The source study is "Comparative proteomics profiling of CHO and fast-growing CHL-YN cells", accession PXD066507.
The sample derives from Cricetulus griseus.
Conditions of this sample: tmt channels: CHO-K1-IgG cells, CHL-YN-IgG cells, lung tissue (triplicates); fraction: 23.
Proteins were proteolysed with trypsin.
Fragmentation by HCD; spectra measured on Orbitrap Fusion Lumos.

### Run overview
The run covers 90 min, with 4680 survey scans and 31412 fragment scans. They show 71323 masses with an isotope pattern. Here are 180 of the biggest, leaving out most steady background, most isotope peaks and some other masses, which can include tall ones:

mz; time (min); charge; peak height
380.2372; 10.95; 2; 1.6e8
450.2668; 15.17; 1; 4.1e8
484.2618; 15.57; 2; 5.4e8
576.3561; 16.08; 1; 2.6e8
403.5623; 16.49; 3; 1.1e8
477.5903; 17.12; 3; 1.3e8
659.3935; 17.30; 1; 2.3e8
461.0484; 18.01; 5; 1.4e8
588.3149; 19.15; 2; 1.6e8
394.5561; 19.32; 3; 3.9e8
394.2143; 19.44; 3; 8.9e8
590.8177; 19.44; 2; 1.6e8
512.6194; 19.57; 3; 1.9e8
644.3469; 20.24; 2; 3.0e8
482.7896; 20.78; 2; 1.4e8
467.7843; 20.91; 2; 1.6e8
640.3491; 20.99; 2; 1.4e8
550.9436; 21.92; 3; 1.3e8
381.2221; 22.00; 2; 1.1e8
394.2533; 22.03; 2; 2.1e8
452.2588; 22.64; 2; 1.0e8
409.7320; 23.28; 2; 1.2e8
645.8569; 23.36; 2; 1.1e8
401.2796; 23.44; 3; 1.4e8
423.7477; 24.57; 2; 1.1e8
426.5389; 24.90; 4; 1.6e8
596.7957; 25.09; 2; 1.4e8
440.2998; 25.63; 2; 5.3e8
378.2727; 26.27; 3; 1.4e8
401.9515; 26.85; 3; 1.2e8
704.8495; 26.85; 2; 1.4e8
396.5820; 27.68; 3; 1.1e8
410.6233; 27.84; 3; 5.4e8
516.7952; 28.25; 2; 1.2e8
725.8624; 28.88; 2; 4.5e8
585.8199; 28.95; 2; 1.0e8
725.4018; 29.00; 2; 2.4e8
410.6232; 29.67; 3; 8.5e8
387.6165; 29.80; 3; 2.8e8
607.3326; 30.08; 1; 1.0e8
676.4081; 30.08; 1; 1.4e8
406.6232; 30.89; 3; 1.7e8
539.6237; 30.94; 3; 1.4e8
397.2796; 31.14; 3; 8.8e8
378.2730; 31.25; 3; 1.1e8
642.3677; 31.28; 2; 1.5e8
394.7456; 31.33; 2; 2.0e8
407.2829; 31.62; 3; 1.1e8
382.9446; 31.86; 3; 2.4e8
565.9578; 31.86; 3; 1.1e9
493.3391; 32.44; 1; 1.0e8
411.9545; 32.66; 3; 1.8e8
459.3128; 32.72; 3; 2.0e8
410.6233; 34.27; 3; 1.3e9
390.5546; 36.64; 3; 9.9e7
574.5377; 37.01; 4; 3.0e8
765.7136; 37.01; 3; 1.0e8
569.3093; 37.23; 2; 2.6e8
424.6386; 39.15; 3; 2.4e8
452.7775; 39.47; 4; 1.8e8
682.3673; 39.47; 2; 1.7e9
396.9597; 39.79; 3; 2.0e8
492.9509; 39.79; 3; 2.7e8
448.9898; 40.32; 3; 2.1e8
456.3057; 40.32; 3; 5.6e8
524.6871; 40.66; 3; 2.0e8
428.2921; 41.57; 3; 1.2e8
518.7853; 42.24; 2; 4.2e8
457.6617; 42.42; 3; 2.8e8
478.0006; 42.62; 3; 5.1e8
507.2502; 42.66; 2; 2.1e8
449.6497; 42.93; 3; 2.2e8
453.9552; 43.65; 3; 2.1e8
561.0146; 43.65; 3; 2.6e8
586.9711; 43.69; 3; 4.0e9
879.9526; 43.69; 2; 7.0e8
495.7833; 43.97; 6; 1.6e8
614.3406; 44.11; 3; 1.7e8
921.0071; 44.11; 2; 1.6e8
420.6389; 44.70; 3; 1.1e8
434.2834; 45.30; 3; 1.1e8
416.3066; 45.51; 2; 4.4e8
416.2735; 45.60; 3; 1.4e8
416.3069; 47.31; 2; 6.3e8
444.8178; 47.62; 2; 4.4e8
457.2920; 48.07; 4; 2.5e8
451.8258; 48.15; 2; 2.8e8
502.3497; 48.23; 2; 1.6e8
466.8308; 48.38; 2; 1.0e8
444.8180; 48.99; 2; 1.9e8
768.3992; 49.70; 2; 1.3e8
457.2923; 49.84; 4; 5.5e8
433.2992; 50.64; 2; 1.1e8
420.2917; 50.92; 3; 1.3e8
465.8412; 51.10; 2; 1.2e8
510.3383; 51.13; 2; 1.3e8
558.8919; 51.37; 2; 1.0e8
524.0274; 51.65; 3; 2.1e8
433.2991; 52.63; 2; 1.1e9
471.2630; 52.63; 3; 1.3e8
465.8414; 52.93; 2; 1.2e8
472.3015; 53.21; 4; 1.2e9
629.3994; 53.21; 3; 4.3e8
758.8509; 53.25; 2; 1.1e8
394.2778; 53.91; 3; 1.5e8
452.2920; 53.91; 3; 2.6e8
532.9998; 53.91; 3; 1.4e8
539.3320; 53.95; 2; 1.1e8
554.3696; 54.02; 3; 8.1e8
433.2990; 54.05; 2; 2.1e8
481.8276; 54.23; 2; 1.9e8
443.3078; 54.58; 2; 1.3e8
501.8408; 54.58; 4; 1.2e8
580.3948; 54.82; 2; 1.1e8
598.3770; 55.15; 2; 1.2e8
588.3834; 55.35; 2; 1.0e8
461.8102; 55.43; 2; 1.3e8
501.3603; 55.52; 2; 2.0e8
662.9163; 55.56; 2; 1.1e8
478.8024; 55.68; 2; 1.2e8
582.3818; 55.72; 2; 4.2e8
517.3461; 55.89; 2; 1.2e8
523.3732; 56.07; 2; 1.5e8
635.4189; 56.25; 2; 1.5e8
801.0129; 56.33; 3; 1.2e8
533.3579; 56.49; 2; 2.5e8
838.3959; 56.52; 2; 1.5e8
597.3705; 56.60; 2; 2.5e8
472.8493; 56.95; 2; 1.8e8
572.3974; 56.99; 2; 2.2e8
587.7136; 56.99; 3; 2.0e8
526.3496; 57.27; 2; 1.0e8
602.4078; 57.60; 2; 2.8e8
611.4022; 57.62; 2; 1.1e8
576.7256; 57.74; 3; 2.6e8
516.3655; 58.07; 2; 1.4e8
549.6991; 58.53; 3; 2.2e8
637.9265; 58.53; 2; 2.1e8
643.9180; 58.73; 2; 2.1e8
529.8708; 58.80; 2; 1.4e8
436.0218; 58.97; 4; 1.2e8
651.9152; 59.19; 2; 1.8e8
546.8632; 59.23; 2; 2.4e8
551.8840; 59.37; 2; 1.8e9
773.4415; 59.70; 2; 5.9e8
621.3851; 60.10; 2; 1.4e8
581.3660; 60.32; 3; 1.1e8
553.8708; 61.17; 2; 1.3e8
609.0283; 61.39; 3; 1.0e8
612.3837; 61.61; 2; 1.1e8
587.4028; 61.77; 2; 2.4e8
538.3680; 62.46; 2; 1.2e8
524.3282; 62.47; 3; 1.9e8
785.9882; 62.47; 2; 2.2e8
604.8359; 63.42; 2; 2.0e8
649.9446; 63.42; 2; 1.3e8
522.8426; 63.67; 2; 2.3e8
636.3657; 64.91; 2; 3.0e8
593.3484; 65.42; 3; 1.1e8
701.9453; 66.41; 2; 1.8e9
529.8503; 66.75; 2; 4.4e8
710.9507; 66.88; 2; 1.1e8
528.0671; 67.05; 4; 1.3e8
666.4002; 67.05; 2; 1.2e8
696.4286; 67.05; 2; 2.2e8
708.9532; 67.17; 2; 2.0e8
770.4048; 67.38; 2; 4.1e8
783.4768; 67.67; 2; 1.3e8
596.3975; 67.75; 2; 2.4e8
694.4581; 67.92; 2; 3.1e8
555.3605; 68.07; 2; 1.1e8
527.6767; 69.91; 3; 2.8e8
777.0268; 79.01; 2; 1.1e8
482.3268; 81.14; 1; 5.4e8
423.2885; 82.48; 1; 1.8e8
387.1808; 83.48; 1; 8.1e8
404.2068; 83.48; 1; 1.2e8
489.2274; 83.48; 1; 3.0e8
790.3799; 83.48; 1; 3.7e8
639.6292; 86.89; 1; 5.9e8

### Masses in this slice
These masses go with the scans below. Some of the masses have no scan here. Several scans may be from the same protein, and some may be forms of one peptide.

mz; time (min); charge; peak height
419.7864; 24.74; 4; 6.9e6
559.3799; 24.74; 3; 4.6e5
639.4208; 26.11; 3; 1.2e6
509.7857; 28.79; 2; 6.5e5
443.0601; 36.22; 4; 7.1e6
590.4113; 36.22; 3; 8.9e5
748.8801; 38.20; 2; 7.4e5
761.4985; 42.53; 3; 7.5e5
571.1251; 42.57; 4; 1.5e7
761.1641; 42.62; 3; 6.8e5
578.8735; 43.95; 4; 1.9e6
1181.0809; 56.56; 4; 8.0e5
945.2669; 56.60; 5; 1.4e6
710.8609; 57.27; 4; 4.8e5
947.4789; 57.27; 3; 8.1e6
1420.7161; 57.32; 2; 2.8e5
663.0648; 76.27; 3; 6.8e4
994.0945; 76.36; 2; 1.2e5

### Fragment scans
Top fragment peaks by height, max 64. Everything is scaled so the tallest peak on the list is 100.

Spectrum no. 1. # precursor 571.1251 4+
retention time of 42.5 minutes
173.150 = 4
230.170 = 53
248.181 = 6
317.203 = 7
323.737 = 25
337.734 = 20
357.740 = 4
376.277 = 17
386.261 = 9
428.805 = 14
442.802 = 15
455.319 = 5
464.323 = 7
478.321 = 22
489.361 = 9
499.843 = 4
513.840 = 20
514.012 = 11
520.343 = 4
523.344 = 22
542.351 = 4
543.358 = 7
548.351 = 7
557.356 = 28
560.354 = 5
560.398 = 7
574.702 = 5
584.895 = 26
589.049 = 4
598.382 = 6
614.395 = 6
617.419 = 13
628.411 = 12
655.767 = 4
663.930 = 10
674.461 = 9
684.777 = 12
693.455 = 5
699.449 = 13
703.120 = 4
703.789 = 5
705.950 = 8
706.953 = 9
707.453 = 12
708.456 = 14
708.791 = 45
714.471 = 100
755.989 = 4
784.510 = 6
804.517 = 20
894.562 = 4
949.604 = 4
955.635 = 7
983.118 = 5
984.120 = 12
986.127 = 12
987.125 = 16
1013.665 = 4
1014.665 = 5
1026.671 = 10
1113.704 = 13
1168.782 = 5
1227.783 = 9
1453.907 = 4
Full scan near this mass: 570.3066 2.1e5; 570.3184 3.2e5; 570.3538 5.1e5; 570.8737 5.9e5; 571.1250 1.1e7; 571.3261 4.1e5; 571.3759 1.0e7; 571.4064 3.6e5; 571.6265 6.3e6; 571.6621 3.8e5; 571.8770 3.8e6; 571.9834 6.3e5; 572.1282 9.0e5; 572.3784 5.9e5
Interpreted peaks: y1 376.28, y2 489.36, y3 560.40, y4 617.42, y5 714.47, y5++ 357.74, y7 1168.78, y7++ 584.90, y8++ 628.41, y9++ 663.93, y10++ 699.45, y11++ 755.99, y12++ 804.52, y13+++ 655.77, b1 317.20, b2 674.46, b2++ 337.73, b3++ 386.26, b4++ 442.80, b5 955.64, b5++ 478.32, b6 1026.67, b6++ 513.84, b7 1113.70, b7++ 557.36, b9++ 784.51, b9+++ 523.34, b11+++ 574.70, b12+++ 598.38, b7-H2O++ 548.35, int(K[TMT6plex]P) 455.32, int(SPK[TMT6plex]) 542.35, intact tag 230.17
Sequence: [TMT6plex]-SK[TMT6plex]PLAASPK[TMT6plex]PGALK[TMT6plex] (prob. 0.99)

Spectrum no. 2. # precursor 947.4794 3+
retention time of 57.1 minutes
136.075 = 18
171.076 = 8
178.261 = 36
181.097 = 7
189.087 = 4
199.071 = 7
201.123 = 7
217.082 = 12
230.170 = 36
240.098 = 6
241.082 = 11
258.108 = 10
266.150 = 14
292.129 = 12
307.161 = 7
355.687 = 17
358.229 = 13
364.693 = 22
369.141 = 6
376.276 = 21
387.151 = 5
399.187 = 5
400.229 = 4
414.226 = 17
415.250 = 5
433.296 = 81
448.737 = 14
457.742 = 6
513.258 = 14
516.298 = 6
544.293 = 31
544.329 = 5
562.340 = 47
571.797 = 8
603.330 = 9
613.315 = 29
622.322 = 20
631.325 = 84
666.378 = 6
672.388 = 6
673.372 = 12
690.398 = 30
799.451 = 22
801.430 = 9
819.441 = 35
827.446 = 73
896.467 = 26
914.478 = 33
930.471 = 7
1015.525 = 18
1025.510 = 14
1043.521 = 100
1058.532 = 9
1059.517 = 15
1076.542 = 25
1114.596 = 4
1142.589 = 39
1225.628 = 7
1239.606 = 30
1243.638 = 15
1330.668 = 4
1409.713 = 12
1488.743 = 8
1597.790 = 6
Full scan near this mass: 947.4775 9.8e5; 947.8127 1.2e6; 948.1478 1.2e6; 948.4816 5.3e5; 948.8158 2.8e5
Interpreted peaks: y1 376.28, y2 433.30, y3 562.34, y4 690.40, y5 819.44, y7 1076.54, y8 1239.61, y10 1409.71, y12 1597.79, b1 358.23, b2 415.25, b3 544.29, b4 631.33, b6 827.45, b7 914.48, b8 1043.52, b9 1142.59, b10 1243.64, b11 1330.67, b13 1488.74, y3-H2O 544.33, y4-H2O 672.39, y4-NH3 673.37, y5-H2O 801.43, y6-H2O 930.47, y7-H2O 1058.53, y7-NH3 1059.52, b4-H2O 613.32, b7-H2O 896.47, b8-H2O 1025.51, b10-H2O 1225.63, a3 516.30, a4 603.33, a6 799.45, a8 1015.53, a9 1114.60, int(TS-H2O) 171.08, int(TS) 189.09, int(ES-H2O) 199.07, int(VT) 201.12, int(ES) 217.08, int(QE-H2O) 240.10, int(QE) 258.11, int(YQ) 292.13, int(QEE-H2O) 369.14, int(QEE) 387.15, immonium Y 136.08, intact tag 230.17
Sequence: [TMT6plex]-QGESPVSEVTSTGLYQEEQEGK[TMT6plex] (prob. 0.99)

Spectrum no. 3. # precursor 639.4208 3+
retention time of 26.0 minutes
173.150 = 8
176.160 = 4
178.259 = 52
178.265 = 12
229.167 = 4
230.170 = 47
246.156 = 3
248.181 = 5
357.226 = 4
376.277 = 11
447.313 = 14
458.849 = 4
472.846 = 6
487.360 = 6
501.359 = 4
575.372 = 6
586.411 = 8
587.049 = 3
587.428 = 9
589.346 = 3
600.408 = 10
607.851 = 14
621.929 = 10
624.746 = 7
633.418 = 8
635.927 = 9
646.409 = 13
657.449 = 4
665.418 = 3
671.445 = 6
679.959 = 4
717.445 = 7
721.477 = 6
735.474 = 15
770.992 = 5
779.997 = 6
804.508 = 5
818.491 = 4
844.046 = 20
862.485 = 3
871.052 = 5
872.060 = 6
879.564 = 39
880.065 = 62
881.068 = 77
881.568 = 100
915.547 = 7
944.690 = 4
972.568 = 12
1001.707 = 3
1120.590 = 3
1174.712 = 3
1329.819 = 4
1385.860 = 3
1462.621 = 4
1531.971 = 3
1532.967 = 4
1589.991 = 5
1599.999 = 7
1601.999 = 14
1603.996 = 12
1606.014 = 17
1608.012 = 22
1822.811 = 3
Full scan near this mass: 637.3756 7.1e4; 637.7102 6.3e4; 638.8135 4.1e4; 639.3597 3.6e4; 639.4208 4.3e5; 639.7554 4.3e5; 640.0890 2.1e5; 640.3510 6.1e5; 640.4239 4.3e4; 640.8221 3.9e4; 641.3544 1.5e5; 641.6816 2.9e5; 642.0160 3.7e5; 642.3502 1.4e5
Interpreted peaks: y1 376.28, y2 447.31, y3 575.37, y4 646.41, y5 717.45, y6 818.49, y7 915.55, y8 972.57, y9 1329.82, y9++ 665.42, b1 587.43, b2 944.69, b2++ 472.85, b3 1001.71, b3++ 501.36, b5++ 600.41, b6++ 635.93, b7++ 671.45, b8++ 735.47, b9++ 770.99, precursor-H2O+++ 633.42, intact tag 230.17
Sequence: [TMT6plex]-K[TMT6plex]K[TMT6plex]GPTAAQAK[TMT6plex] (prob. 0.99)

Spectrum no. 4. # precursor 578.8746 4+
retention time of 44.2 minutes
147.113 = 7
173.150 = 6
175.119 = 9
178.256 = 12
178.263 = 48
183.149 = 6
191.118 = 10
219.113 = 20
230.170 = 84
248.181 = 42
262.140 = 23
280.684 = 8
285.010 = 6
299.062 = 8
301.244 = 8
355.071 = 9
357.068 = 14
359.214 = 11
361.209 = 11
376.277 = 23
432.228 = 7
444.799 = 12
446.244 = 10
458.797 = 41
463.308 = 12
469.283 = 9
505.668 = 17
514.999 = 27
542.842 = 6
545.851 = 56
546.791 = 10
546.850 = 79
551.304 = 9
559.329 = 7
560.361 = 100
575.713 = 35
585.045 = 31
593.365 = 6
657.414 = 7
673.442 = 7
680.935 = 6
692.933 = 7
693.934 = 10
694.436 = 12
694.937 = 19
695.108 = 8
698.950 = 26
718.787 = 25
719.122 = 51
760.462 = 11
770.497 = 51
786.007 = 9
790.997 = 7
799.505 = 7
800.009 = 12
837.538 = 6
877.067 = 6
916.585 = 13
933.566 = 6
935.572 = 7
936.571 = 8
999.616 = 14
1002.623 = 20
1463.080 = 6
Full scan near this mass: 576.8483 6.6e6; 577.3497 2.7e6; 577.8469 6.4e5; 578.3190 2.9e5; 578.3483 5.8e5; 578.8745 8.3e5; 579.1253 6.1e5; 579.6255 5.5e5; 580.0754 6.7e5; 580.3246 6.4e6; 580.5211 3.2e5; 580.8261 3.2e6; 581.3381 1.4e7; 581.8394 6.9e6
Interpreted peaks: y1 376.28, y2 463.31, y3 560.36, y3++ 280.68, y4 673.44, y5 770.50, y9++ 698.95, b1 359.21, b2 446.24, b3 559.33, b4 916.59, b4++ 458.80, b6++ 542.84, b7++ 593.37, b8+++ 515.00, b10++ 877.07, b10+++ 585.05, int(PATK[TMT6plex]PL) 837.54, intact tag 230.17
Sequence: [TMT6plex]-ESLK[TMT6plex]PATK[TMT6plex]PLPSK[TMT6plex] (prob. 0.99)

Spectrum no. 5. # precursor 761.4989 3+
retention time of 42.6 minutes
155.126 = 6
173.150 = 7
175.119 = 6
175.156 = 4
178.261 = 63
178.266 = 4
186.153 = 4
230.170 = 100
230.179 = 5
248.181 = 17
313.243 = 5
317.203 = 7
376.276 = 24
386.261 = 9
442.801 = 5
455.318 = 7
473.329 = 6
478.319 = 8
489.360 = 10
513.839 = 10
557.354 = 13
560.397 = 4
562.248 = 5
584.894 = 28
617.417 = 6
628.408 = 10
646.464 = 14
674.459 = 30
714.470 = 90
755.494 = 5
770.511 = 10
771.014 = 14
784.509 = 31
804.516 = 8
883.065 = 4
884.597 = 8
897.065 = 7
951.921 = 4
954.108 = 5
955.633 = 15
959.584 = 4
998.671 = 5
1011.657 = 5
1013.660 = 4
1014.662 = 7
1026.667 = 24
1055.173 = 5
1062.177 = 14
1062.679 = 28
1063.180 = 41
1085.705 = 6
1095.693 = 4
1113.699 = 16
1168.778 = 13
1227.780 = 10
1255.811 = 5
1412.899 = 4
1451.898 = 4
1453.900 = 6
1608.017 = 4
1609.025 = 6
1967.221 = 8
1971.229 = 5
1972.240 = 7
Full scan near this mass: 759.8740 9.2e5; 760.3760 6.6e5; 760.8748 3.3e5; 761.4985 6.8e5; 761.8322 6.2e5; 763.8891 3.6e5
Interpreted peaks: y1 376.28, y2 489.36, y3 560.40, y4 617.42, y5 714.47, y7 1168.78, y7++ 584.89, y8 1255.81, y8++ 628.41, y12 1608.02, y12++ 804.52, b1 317.20, b2 674.46, b3++ 386.26, b4 884.60, b4++ 442.80, b5 955.63, b5++ 478.32, b6 1026.67, b6++ 513.84, b7 1113.70, b7++ 557.35, b9++ 784.51, b12++ 897.07, b7-H2O 1095.69, a2 646.46, a6 998.67, a7 1085.71, precursor-NH3+++ 755.49, int(K[TMT6plex]P) 455.32, intact tag 230.17, y12 13C 1609.03
Sequence: [TMT6plex]-SK[TMT6plex]PLAASPK[TMT6plex]PGALK[TMT6plex] with an M+1 precursor (prob. 0.99)

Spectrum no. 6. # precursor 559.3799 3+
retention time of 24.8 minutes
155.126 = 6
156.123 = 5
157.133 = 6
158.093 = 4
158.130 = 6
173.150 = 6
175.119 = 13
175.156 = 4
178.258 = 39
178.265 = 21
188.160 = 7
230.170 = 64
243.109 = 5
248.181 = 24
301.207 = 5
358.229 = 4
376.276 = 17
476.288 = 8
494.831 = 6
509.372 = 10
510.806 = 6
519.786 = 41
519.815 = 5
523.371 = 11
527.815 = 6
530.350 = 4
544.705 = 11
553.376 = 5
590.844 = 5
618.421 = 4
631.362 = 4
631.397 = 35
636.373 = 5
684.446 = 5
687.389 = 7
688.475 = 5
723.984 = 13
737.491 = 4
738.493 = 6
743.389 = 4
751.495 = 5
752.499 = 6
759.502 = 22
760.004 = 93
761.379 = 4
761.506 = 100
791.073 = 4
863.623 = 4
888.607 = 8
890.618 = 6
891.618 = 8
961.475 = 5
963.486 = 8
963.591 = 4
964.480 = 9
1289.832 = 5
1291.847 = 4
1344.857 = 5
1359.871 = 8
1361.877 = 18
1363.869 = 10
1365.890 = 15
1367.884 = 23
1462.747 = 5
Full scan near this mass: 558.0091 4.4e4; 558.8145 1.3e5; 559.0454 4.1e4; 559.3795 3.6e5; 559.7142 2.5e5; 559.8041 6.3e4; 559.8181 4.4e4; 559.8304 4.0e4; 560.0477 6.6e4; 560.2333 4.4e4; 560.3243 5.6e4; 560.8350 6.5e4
Interpreted peaks: y1 376.28, y4 631.40, y5++ 494.83, b2 688.48, b3++ 523.37, precursor-H2O+++ 553.38, intact tag 230.17
Sequence: [TMT6plex]-TK[TMT6plex]K[TMT6plex]PGTK[TMT6plex] (prob. 0.75) / anything else (prob. 0.25)

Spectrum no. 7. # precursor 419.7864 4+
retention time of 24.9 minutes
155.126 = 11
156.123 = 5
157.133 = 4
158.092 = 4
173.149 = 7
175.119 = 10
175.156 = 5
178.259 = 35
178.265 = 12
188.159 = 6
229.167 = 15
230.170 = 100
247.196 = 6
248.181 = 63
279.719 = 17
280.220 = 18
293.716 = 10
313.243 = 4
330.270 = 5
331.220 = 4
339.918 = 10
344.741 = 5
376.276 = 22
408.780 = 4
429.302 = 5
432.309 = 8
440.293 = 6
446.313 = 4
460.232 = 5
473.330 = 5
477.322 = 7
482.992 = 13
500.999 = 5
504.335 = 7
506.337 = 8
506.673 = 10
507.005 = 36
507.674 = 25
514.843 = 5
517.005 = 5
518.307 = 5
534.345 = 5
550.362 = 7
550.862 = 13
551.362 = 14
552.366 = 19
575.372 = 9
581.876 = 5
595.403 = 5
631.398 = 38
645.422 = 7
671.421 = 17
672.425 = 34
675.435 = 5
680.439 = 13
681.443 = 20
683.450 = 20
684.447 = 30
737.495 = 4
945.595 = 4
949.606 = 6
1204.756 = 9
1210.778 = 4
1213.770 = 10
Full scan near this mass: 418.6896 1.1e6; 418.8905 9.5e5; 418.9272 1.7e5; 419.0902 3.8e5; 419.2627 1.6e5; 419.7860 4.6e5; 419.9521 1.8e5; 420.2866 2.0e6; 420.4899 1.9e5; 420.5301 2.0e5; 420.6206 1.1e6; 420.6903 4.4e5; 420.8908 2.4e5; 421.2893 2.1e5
Interpreted peaks: y1 376.28, y2 477.32, y3 534.35, y4 631.40, b1 331.22, b2++ 344.74, intact tag 230.17
Sequence: [TMT6plex]-TK[TMT6plex]K[TMT6plex]PGTK[TMT6plex] (prob. 0.90)

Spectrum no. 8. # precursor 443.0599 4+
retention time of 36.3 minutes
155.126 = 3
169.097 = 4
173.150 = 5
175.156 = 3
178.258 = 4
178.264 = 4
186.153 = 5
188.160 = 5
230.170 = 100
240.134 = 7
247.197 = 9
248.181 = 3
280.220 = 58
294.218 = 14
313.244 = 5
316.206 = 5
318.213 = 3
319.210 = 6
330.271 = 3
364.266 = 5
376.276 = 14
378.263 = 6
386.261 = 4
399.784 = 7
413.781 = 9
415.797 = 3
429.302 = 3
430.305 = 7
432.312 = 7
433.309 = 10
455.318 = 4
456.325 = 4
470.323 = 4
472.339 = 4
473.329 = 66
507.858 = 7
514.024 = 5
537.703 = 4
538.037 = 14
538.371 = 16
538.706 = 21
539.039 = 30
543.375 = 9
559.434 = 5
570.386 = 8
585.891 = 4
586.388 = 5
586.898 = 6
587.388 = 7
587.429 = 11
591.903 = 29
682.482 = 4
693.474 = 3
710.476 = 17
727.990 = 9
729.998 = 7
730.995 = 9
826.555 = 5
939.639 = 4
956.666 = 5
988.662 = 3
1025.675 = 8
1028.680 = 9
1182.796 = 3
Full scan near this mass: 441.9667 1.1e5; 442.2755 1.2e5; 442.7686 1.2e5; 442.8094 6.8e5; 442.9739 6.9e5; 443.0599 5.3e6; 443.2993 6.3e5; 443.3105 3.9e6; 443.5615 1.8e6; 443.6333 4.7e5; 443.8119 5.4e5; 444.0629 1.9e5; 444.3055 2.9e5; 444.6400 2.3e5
Interpreted peaks: y1 376.28, y2 473.33, y3++ 415.80, y4++ 472.34, y5++ 507.86, y6++ 543.38, y7 1182.80, y7++ 591.90, b1 587.43, b1++ 294.22, b3++ 378.26, b4 826.56, b4++ 413.78, b5 939.64, b5++ 470.32, y2-H2O 455.32, a1 559.43, int(PAA) 240.13, int(PAALK[TMT6plex]) 710.48, intact tag 230.17
Sequence: [TMT6plex]-K[TMT6plex]PAALK[TMT6plex]PK[TMT6plex] (prob. 0.99)

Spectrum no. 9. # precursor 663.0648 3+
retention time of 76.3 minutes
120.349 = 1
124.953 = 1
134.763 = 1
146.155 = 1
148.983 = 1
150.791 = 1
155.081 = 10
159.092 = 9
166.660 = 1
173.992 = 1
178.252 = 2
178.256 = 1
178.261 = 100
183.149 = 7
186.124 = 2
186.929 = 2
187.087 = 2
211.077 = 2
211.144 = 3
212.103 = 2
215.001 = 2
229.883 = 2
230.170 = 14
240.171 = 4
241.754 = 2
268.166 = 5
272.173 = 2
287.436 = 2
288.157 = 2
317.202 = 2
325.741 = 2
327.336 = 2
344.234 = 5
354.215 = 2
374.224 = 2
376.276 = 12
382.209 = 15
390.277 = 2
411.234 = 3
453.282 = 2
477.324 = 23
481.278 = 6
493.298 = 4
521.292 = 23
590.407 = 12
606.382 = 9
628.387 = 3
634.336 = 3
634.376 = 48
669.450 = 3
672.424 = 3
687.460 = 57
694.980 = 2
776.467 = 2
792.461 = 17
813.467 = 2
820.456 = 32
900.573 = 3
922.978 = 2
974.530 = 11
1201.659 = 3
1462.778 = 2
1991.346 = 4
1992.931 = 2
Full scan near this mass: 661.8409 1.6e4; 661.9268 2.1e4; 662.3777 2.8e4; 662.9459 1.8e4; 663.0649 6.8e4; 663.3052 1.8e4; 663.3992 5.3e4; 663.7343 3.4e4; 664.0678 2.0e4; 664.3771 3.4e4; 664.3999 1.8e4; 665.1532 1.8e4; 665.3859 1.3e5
Interpreted peaks: y1 376.28, y2 477.32, y3 590.41, y4 687.46, y4++ 344.23, y6 900.57, b1 317.20, b2 374.22, b3 521.29, b4 634.38, b5 820.46, b7 974.53, b9 1201.66, y4-H2O 669.45, a3 493.30, a4 606.38, a5 792.46, int(PG) 155.08, int(PL-CO) 183.15, int(PL) 211.14, int(PGL) 268.17, int(PGLN) 382.21, int(PGLNV) 481.28, immonium W 159.09, intact tag 230.17
Sequence: [TMT6plex]-SGFLWPGLNVPLTK[TMT6plex] (prob. 0.99)

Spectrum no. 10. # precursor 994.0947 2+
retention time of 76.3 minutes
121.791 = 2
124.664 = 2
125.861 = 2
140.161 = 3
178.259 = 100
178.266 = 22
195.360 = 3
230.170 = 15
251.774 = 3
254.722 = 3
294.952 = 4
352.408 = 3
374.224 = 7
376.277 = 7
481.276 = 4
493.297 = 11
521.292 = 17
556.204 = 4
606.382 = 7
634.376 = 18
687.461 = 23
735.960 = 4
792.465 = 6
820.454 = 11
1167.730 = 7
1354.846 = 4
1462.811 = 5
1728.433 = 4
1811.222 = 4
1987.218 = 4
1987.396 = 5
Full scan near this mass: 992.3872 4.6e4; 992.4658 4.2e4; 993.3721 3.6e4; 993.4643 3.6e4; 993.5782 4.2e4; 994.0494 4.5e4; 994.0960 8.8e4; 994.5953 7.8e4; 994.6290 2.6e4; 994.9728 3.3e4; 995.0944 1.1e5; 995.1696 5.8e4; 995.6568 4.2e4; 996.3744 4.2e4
Same neutral mass as scan 9, in a different charge state and at about the same time. Recurring here: scan 9's b2, b3, b4, b5, y1 and y4.
Interpreted peaks: y1 376.28, y4 687.46, y9 1167.73, b2 374.22, b3 521.29, b4 634.38, b5 820.45, a3 493.30, a4 606.38, a5 792.47, int(PGLNV) 481.28, intact tag 230.17
Sequence: [TMT6plex]-SGFLWPGLNVPLTK[TMT6plex] (prob. 0.90)

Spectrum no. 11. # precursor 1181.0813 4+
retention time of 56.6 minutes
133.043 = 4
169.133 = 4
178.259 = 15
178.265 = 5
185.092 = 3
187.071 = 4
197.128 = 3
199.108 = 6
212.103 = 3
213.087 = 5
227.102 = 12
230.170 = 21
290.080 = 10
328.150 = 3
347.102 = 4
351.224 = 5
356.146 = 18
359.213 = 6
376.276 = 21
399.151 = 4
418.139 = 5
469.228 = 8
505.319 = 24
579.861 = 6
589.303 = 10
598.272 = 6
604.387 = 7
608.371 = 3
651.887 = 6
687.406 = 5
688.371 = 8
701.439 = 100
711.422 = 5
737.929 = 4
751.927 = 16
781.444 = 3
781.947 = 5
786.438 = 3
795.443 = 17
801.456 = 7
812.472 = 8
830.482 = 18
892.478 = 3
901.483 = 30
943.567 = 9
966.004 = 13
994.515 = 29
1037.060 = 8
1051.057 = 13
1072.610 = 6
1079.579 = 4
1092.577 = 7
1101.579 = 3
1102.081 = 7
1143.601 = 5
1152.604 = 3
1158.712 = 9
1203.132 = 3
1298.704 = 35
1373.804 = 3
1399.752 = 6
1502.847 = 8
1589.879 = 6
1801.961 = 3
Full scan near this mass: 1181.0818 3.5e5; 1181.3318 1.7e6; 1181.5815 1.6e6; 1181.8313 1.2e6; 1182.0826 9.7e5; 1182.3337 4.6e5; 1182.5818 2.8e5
Interpreted peaks: y1 376.28, y2 505.32, y3 604.39, y4 701.44, y4++ 351.22, y5 830.48, y6 943.57, y7 1072.61, y9 1298.70, y10 1399.75, b1 359.21, b3 589.30, b4 688.37, b5 801.46, b6 1158.71, b6++ 579.86, b7++ 608.37, b8++ 651.89, b9 1373.80, b9++ 687.41, b10 1502.85, b10++ 751.93, b11 1589.88, b11++ 795.44, b13 1801.96, b13++ 901.48, b14++ 966.00, b15++ 994.52, b16++ 1051.06, b17++ 1101.58, y5-H2O 812.47, b11-H2O++ 786.44, b13-H2O++ 892.48, b17-H2O++ 1092.58, b18-NH3++ 1143.60, int(PV-CO) 169.13, int(SP) 185.09, int(EG) 187.07, int(PV) 197.13, int(TP) 199.11, int(PD) 213.09, int(PE) 227.10, int(EC[Carbamidomethyl]) 290.08, int(TPE) 328.15, int(GEC[Carbamidomethyl]) 347.10, int(PEE) 356.15, int(PDEG) 399.15, int(C[Carbamidomethyl]EQ) 418.14, int(PEEL) 469.23, int(PEELE) 598.27, immonium C(cam) 133.04, intact tag 230.17, b17++ 13C 1102.08
Sequence: [TMT6plex]-ETEVLK[TMT6plex]GSAESPDEGITTTEGEGEC[Carbamidomethyl]EQTPEELEPVEK[TMT6plex] (prob. 0.99)

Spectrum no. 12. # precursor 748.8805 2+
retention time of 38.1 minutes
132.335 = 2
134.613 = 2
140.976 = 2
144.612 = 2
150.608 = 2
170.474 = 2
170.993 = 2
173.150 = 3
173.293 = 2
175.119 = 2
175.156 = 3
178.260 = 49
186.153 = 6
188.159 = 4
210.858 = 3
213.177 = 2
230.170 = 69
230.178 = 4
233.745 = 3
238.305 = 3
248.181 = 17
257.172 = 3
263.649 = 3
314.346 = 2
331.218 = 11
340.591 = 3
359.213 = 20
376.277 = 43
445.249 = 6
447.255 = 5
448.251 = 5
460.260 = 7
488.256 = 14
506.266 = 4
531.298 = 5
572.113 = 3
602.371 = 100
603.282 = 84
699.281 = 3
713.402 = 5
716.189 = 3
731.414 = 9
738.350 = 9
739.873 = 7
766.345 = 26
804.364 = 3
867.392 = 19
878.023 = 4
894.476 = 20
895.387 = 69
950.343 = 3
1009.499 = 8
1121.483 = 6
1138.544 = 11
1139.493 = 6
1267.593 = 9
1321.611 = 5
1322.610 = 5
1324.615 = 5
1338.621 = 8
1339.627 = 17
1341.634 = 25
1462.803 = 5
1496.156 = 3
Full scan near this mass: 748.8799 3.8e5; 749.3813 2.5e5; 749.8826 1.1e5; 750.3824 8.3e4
Interpreted peaks: y1 376.28, y3 602.37, y4 731.41, y5 894.48, y6 1009.50, y7 1138.54, b1 359.21, b2 488.26, b3 603.28, b4 766.35, b5 895.39, b7 1121.48, y4-H2O 713.40, a1 331.22, a2 460.26, a4 738.35, a5 867.39, precursor-H2O++ 739.87, intact tag 230.17
Sequence: [TMT6plex]-EEDYEPEK[TMT6plex] (prob. 0.99)

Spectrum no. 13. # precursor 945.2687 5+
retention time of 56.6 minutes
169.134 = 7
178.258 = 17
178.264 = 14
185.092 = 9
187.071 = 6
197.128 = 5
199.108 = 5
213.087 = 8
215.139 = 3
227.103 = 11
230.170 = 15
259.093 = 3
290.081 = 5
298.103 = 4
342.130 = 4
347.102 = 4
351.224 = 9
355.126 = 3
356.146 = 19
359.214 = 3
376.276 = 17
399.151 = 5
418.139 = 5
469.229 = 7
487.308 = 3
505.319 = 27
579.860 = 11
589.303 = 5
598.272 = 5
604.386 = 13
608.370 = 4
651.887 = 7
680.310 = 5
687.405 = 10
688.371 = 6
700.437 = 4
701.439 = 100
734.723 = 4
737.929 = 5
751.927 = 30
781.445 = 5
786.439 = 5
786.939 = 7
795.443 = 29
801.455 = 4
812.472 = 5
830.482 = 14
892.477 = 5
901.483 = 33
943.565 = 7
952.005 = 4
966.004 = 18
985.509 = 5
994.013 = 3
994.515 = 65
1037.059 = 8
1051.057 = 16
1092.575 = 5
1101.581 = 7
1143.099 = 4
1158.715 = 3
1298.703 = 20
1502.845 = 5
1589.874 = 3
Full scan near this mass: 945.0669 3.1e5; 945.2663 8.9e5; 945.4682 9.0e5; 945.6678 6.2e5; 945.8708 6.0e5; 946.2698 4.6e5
Interpreted peaks: y1 376.28, y2 505.32, y3 604.39, y4 701.44, y4++ 351.22, y5 830.48, y6 943.57, y9 1298.70, b1 359.21, b3 589.30, b4 688.37, b5 801.46, b6 1158.72, b6++ 579.86, b7++ 608.37, b8++ 651.89, b9++ 687.41, b10 1502.85, b10++ 751.93, b11 1589.87, b11++ 795.44, b13++ 901.48, b14++ 966.00, b15++ 994.52, b16++ 1051.06, b17++ 1101.58, y2-H2O 487.31, y5-H2O 812.47, b11-H2O++ 786.44, b13-H2O++ 892.48, b15-H2O++ 985.51, b17-H2O++ 1092.58, b18-H2O++ 1143.10, int(PV-CO) 169.13, int(SP) 185.09, int(EG) 187.07, int(PV) 197.13, int(TP) 199.11, int(PD) 213.09, int(IT) 215.14, int(PE) 227.10, int(EE) 259.09, int(EC[Carbamidomethyl]) 290.08, int(PDE) 342.13, int(GEC[Carbamidomethyl]) 347.10, int(PEE) 356.15, int(PDEG) 399.15, int(C[Carbamidomethyl]EQ) 418.14, int(PEEL) 469.23, int(PEELE) 598.27, intact tag 230.17, b11-H2O++ 13C 786.94
Sequence: [TMT6plex]-ETEVLK[TMT6plex]GSAESPDEGITTTEGEGEC[Carbamidomethyl]EQTPEELEPVEK[TMT6plex] with an M+1 precursor (prob. 0.98)

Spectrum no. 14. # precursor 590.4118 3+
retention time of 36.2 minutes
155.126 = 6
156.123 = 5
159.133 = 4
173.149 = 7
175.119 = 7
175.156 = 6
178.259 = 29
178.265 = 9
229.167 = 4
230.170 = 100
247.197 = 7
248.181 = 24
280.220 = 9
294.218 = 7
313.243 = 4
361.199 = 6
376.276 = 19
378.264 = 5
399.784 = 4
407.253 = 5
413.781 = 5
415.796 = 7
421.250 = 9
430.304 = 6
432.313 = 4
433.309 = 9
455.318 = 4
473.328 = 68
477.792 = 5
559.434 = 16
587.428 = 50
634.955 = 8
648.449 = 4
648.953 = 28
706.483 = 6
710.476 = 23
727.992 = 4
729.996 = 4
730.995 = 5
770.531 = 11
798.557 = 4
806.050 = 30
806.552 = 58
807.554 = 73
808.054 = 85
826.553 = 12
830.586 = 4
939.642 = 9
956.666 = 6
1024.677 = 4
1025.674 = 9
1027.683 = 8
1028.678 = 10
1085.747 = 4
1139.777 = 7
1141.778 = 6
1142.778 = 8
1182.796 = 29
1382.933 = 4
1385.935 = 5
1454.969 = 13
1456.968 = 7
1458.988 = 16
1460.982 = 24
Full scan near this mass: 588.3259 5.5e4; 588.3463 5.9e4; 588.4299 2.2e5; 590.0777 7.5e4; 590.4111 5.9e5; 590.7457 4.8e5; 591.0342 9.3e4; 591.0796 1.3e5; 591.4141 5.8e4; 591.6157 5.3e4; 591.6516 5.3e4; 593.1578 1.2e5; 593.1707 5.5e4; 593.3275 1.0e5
Same neutral mass as scan 8, in a different charge state and at about the same time. Shared peaks include scan 8's b3++, b4, b4++, b5, y1, y2, y3++ and y7.
Interpreted peaks: y1 376.28, y2 473.33, y3 830.59, y3++ 415.80, y6 1085.75, y7 1182.80, b1 587.43, b1++ 294.22, b3++ 378.26, b4 826.55, b4++ 413.78, b5 939.64, b6++ 648.95, y2-H2O 455.32, a1 559.43, a4 798.56, int(PAALK[TMT6plex]) 710.48, intact tag 230.17
Sequence: [TMT6plex]-K[TMT6plex]PAALK[TMT6plex]PK[TMT6plex] (prob. 0.99)

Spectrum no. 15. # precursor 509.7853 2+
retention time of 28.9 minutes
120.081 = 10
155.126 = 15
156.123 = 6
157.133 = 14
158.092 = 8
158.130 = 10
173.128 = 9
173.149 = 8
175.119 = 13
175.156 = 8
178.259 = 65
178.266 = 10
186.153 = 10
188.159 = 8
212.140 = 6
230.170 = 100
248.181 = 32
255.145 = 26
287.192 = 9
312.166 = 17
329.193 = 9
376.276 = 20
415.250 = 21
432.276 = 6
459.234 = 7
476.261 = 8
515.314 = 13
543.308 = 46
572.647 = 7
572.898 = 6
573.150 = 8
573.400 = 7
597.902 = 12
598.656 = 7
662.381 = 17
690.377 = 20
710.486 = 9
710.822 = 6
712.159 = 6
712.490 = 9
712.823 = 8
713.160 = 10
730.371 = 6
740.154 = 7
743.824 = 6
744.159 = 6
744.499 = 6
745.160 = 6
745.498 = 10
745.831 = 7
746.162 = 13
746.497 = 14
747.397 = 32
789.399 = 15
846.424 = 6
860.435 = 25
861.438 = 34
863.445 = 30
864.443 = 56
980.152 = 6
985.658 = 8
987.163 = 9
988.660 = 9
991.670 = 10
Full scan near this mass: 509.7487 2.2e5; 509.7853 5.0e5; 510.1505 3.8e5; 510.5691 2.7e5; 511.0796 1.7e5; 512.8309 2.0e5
Interpreted peaks: y1 175.12, y3 329.19, y4 476.26, b1 287.19, b2 415.25, b3 543.31, b4 690.38, b5 747.40, y1-NH3 158.09, y2-NH3 255.15, y3-NH3 312.17, y4-NH3 459.23, b5-NH3 730.37, a3 515.31, a4 662.38, immonium F 120.08, intact tag 230.17
Sequence: [TMT6plex]-GQQFGPR (prob. 0.99)

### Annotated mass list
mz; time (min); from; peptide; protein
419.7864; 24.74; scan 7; [TMT6plex]-TK[TMT6plex]K[TMT6plex]PGTK[TMT6plex]; Map1b
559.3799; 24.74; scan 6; [TMT6plex]-TK[TMT6plex]K[TMT6plex]PGTK[TMT6plex] (uncertain); Map1b, if the peptide is right
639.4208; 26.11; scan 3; [TMT6plex]-K[TMT6plex]K[TMT6plex]GPTAAQAK[TMT6plex]; Edf1
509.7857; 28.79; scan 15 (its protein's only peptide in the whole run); [TMT6plex]-GQQFGPR; Nbr1 (rests on one peptide)
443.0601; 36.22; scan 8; [TMT6plex]-K[TMT6plex]PAALK[TMT6plex]PK[TMT6plex]; Map1b
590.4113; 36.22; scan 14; [TMT6plex]-K[TMT6plex]PAALK[TMT6plex]PK[TMT6plex]; Map1b
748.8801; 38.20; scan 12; [TMT6plex]-EEDYEPEK[TMT6plex]; Map1b
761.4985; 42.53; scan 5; [TMT6plex]-SK[TMT6plex]PLAASPK[TMT6plex]PGALK[TMT6plex] with an M+1 precursor; Map1b
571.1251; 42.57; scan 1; [TMT6plex]-SK[TMT6plex]PLAASPK[TMT6plex]PGALK[TMT6plex]; Map1b
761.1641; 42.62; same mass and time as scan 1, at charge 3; [TMT6plex]-SK[TMT6plex]PLAASPK[TMT6plex]PGALK[TMT6plex]; Map1b
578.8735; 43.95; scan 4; [TMT6plex]-ESLK[TMT6plex]PATK[TMT6plex]PLPSK[TMT6plex]; Map1b
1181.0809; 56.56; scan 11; [TMT6plex]-ETEVLK[TMT6plex]GSAESPDEGITTTEGEGEC[Carbamidomethyl]EQTPEELEPVEK[TMT6plex]; Map1b
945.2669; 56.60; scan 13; [TMT6plex]-ETEVLK[TMT6plex]GSAESPDEGITTTEGEGEC[Carbamidomethyl]EQTPEELEPVEK[TMT6plex] with an M+1 precursor; Map1b
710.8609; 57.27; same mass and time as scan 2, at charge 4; [TMT6plex]-QGESPVSEVTSTGLYQEEQEGK[TMT6plex]; Map1b
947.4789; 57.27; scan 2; [TMT6plex]-QGESPVSEVTSTGLYQEEQEGK[TMT6plex]; Map1b
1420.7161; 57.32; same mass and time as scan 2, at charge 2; [TMT6plex]-QGESPVSEVTSTGLYQEEQEGK[TMT6plex]; Map1b
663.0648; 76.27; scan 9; [TMT6plex]-SGFLWPGLNVPLTK[TMT6plex]; Mrps5
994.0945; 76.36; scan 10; [TMT6plex]-SGFLWPGLNVPLTK[TMT6plex]; Mrps5

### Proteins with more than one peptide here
- Scans 1, 2, 4, 5, 7, 8, 11, 12, 13 and 14: 7 peptides of Microtubule-associated protein 1B isoform X2 (Map1b, A0A9J7GQS9). These scans cover residues 580-592, 787-794, 917-953, 1067-1074, 1471-1492, 2276-2282 and 2296-2309 of its 2499 residues. Scan 6 may belong here too.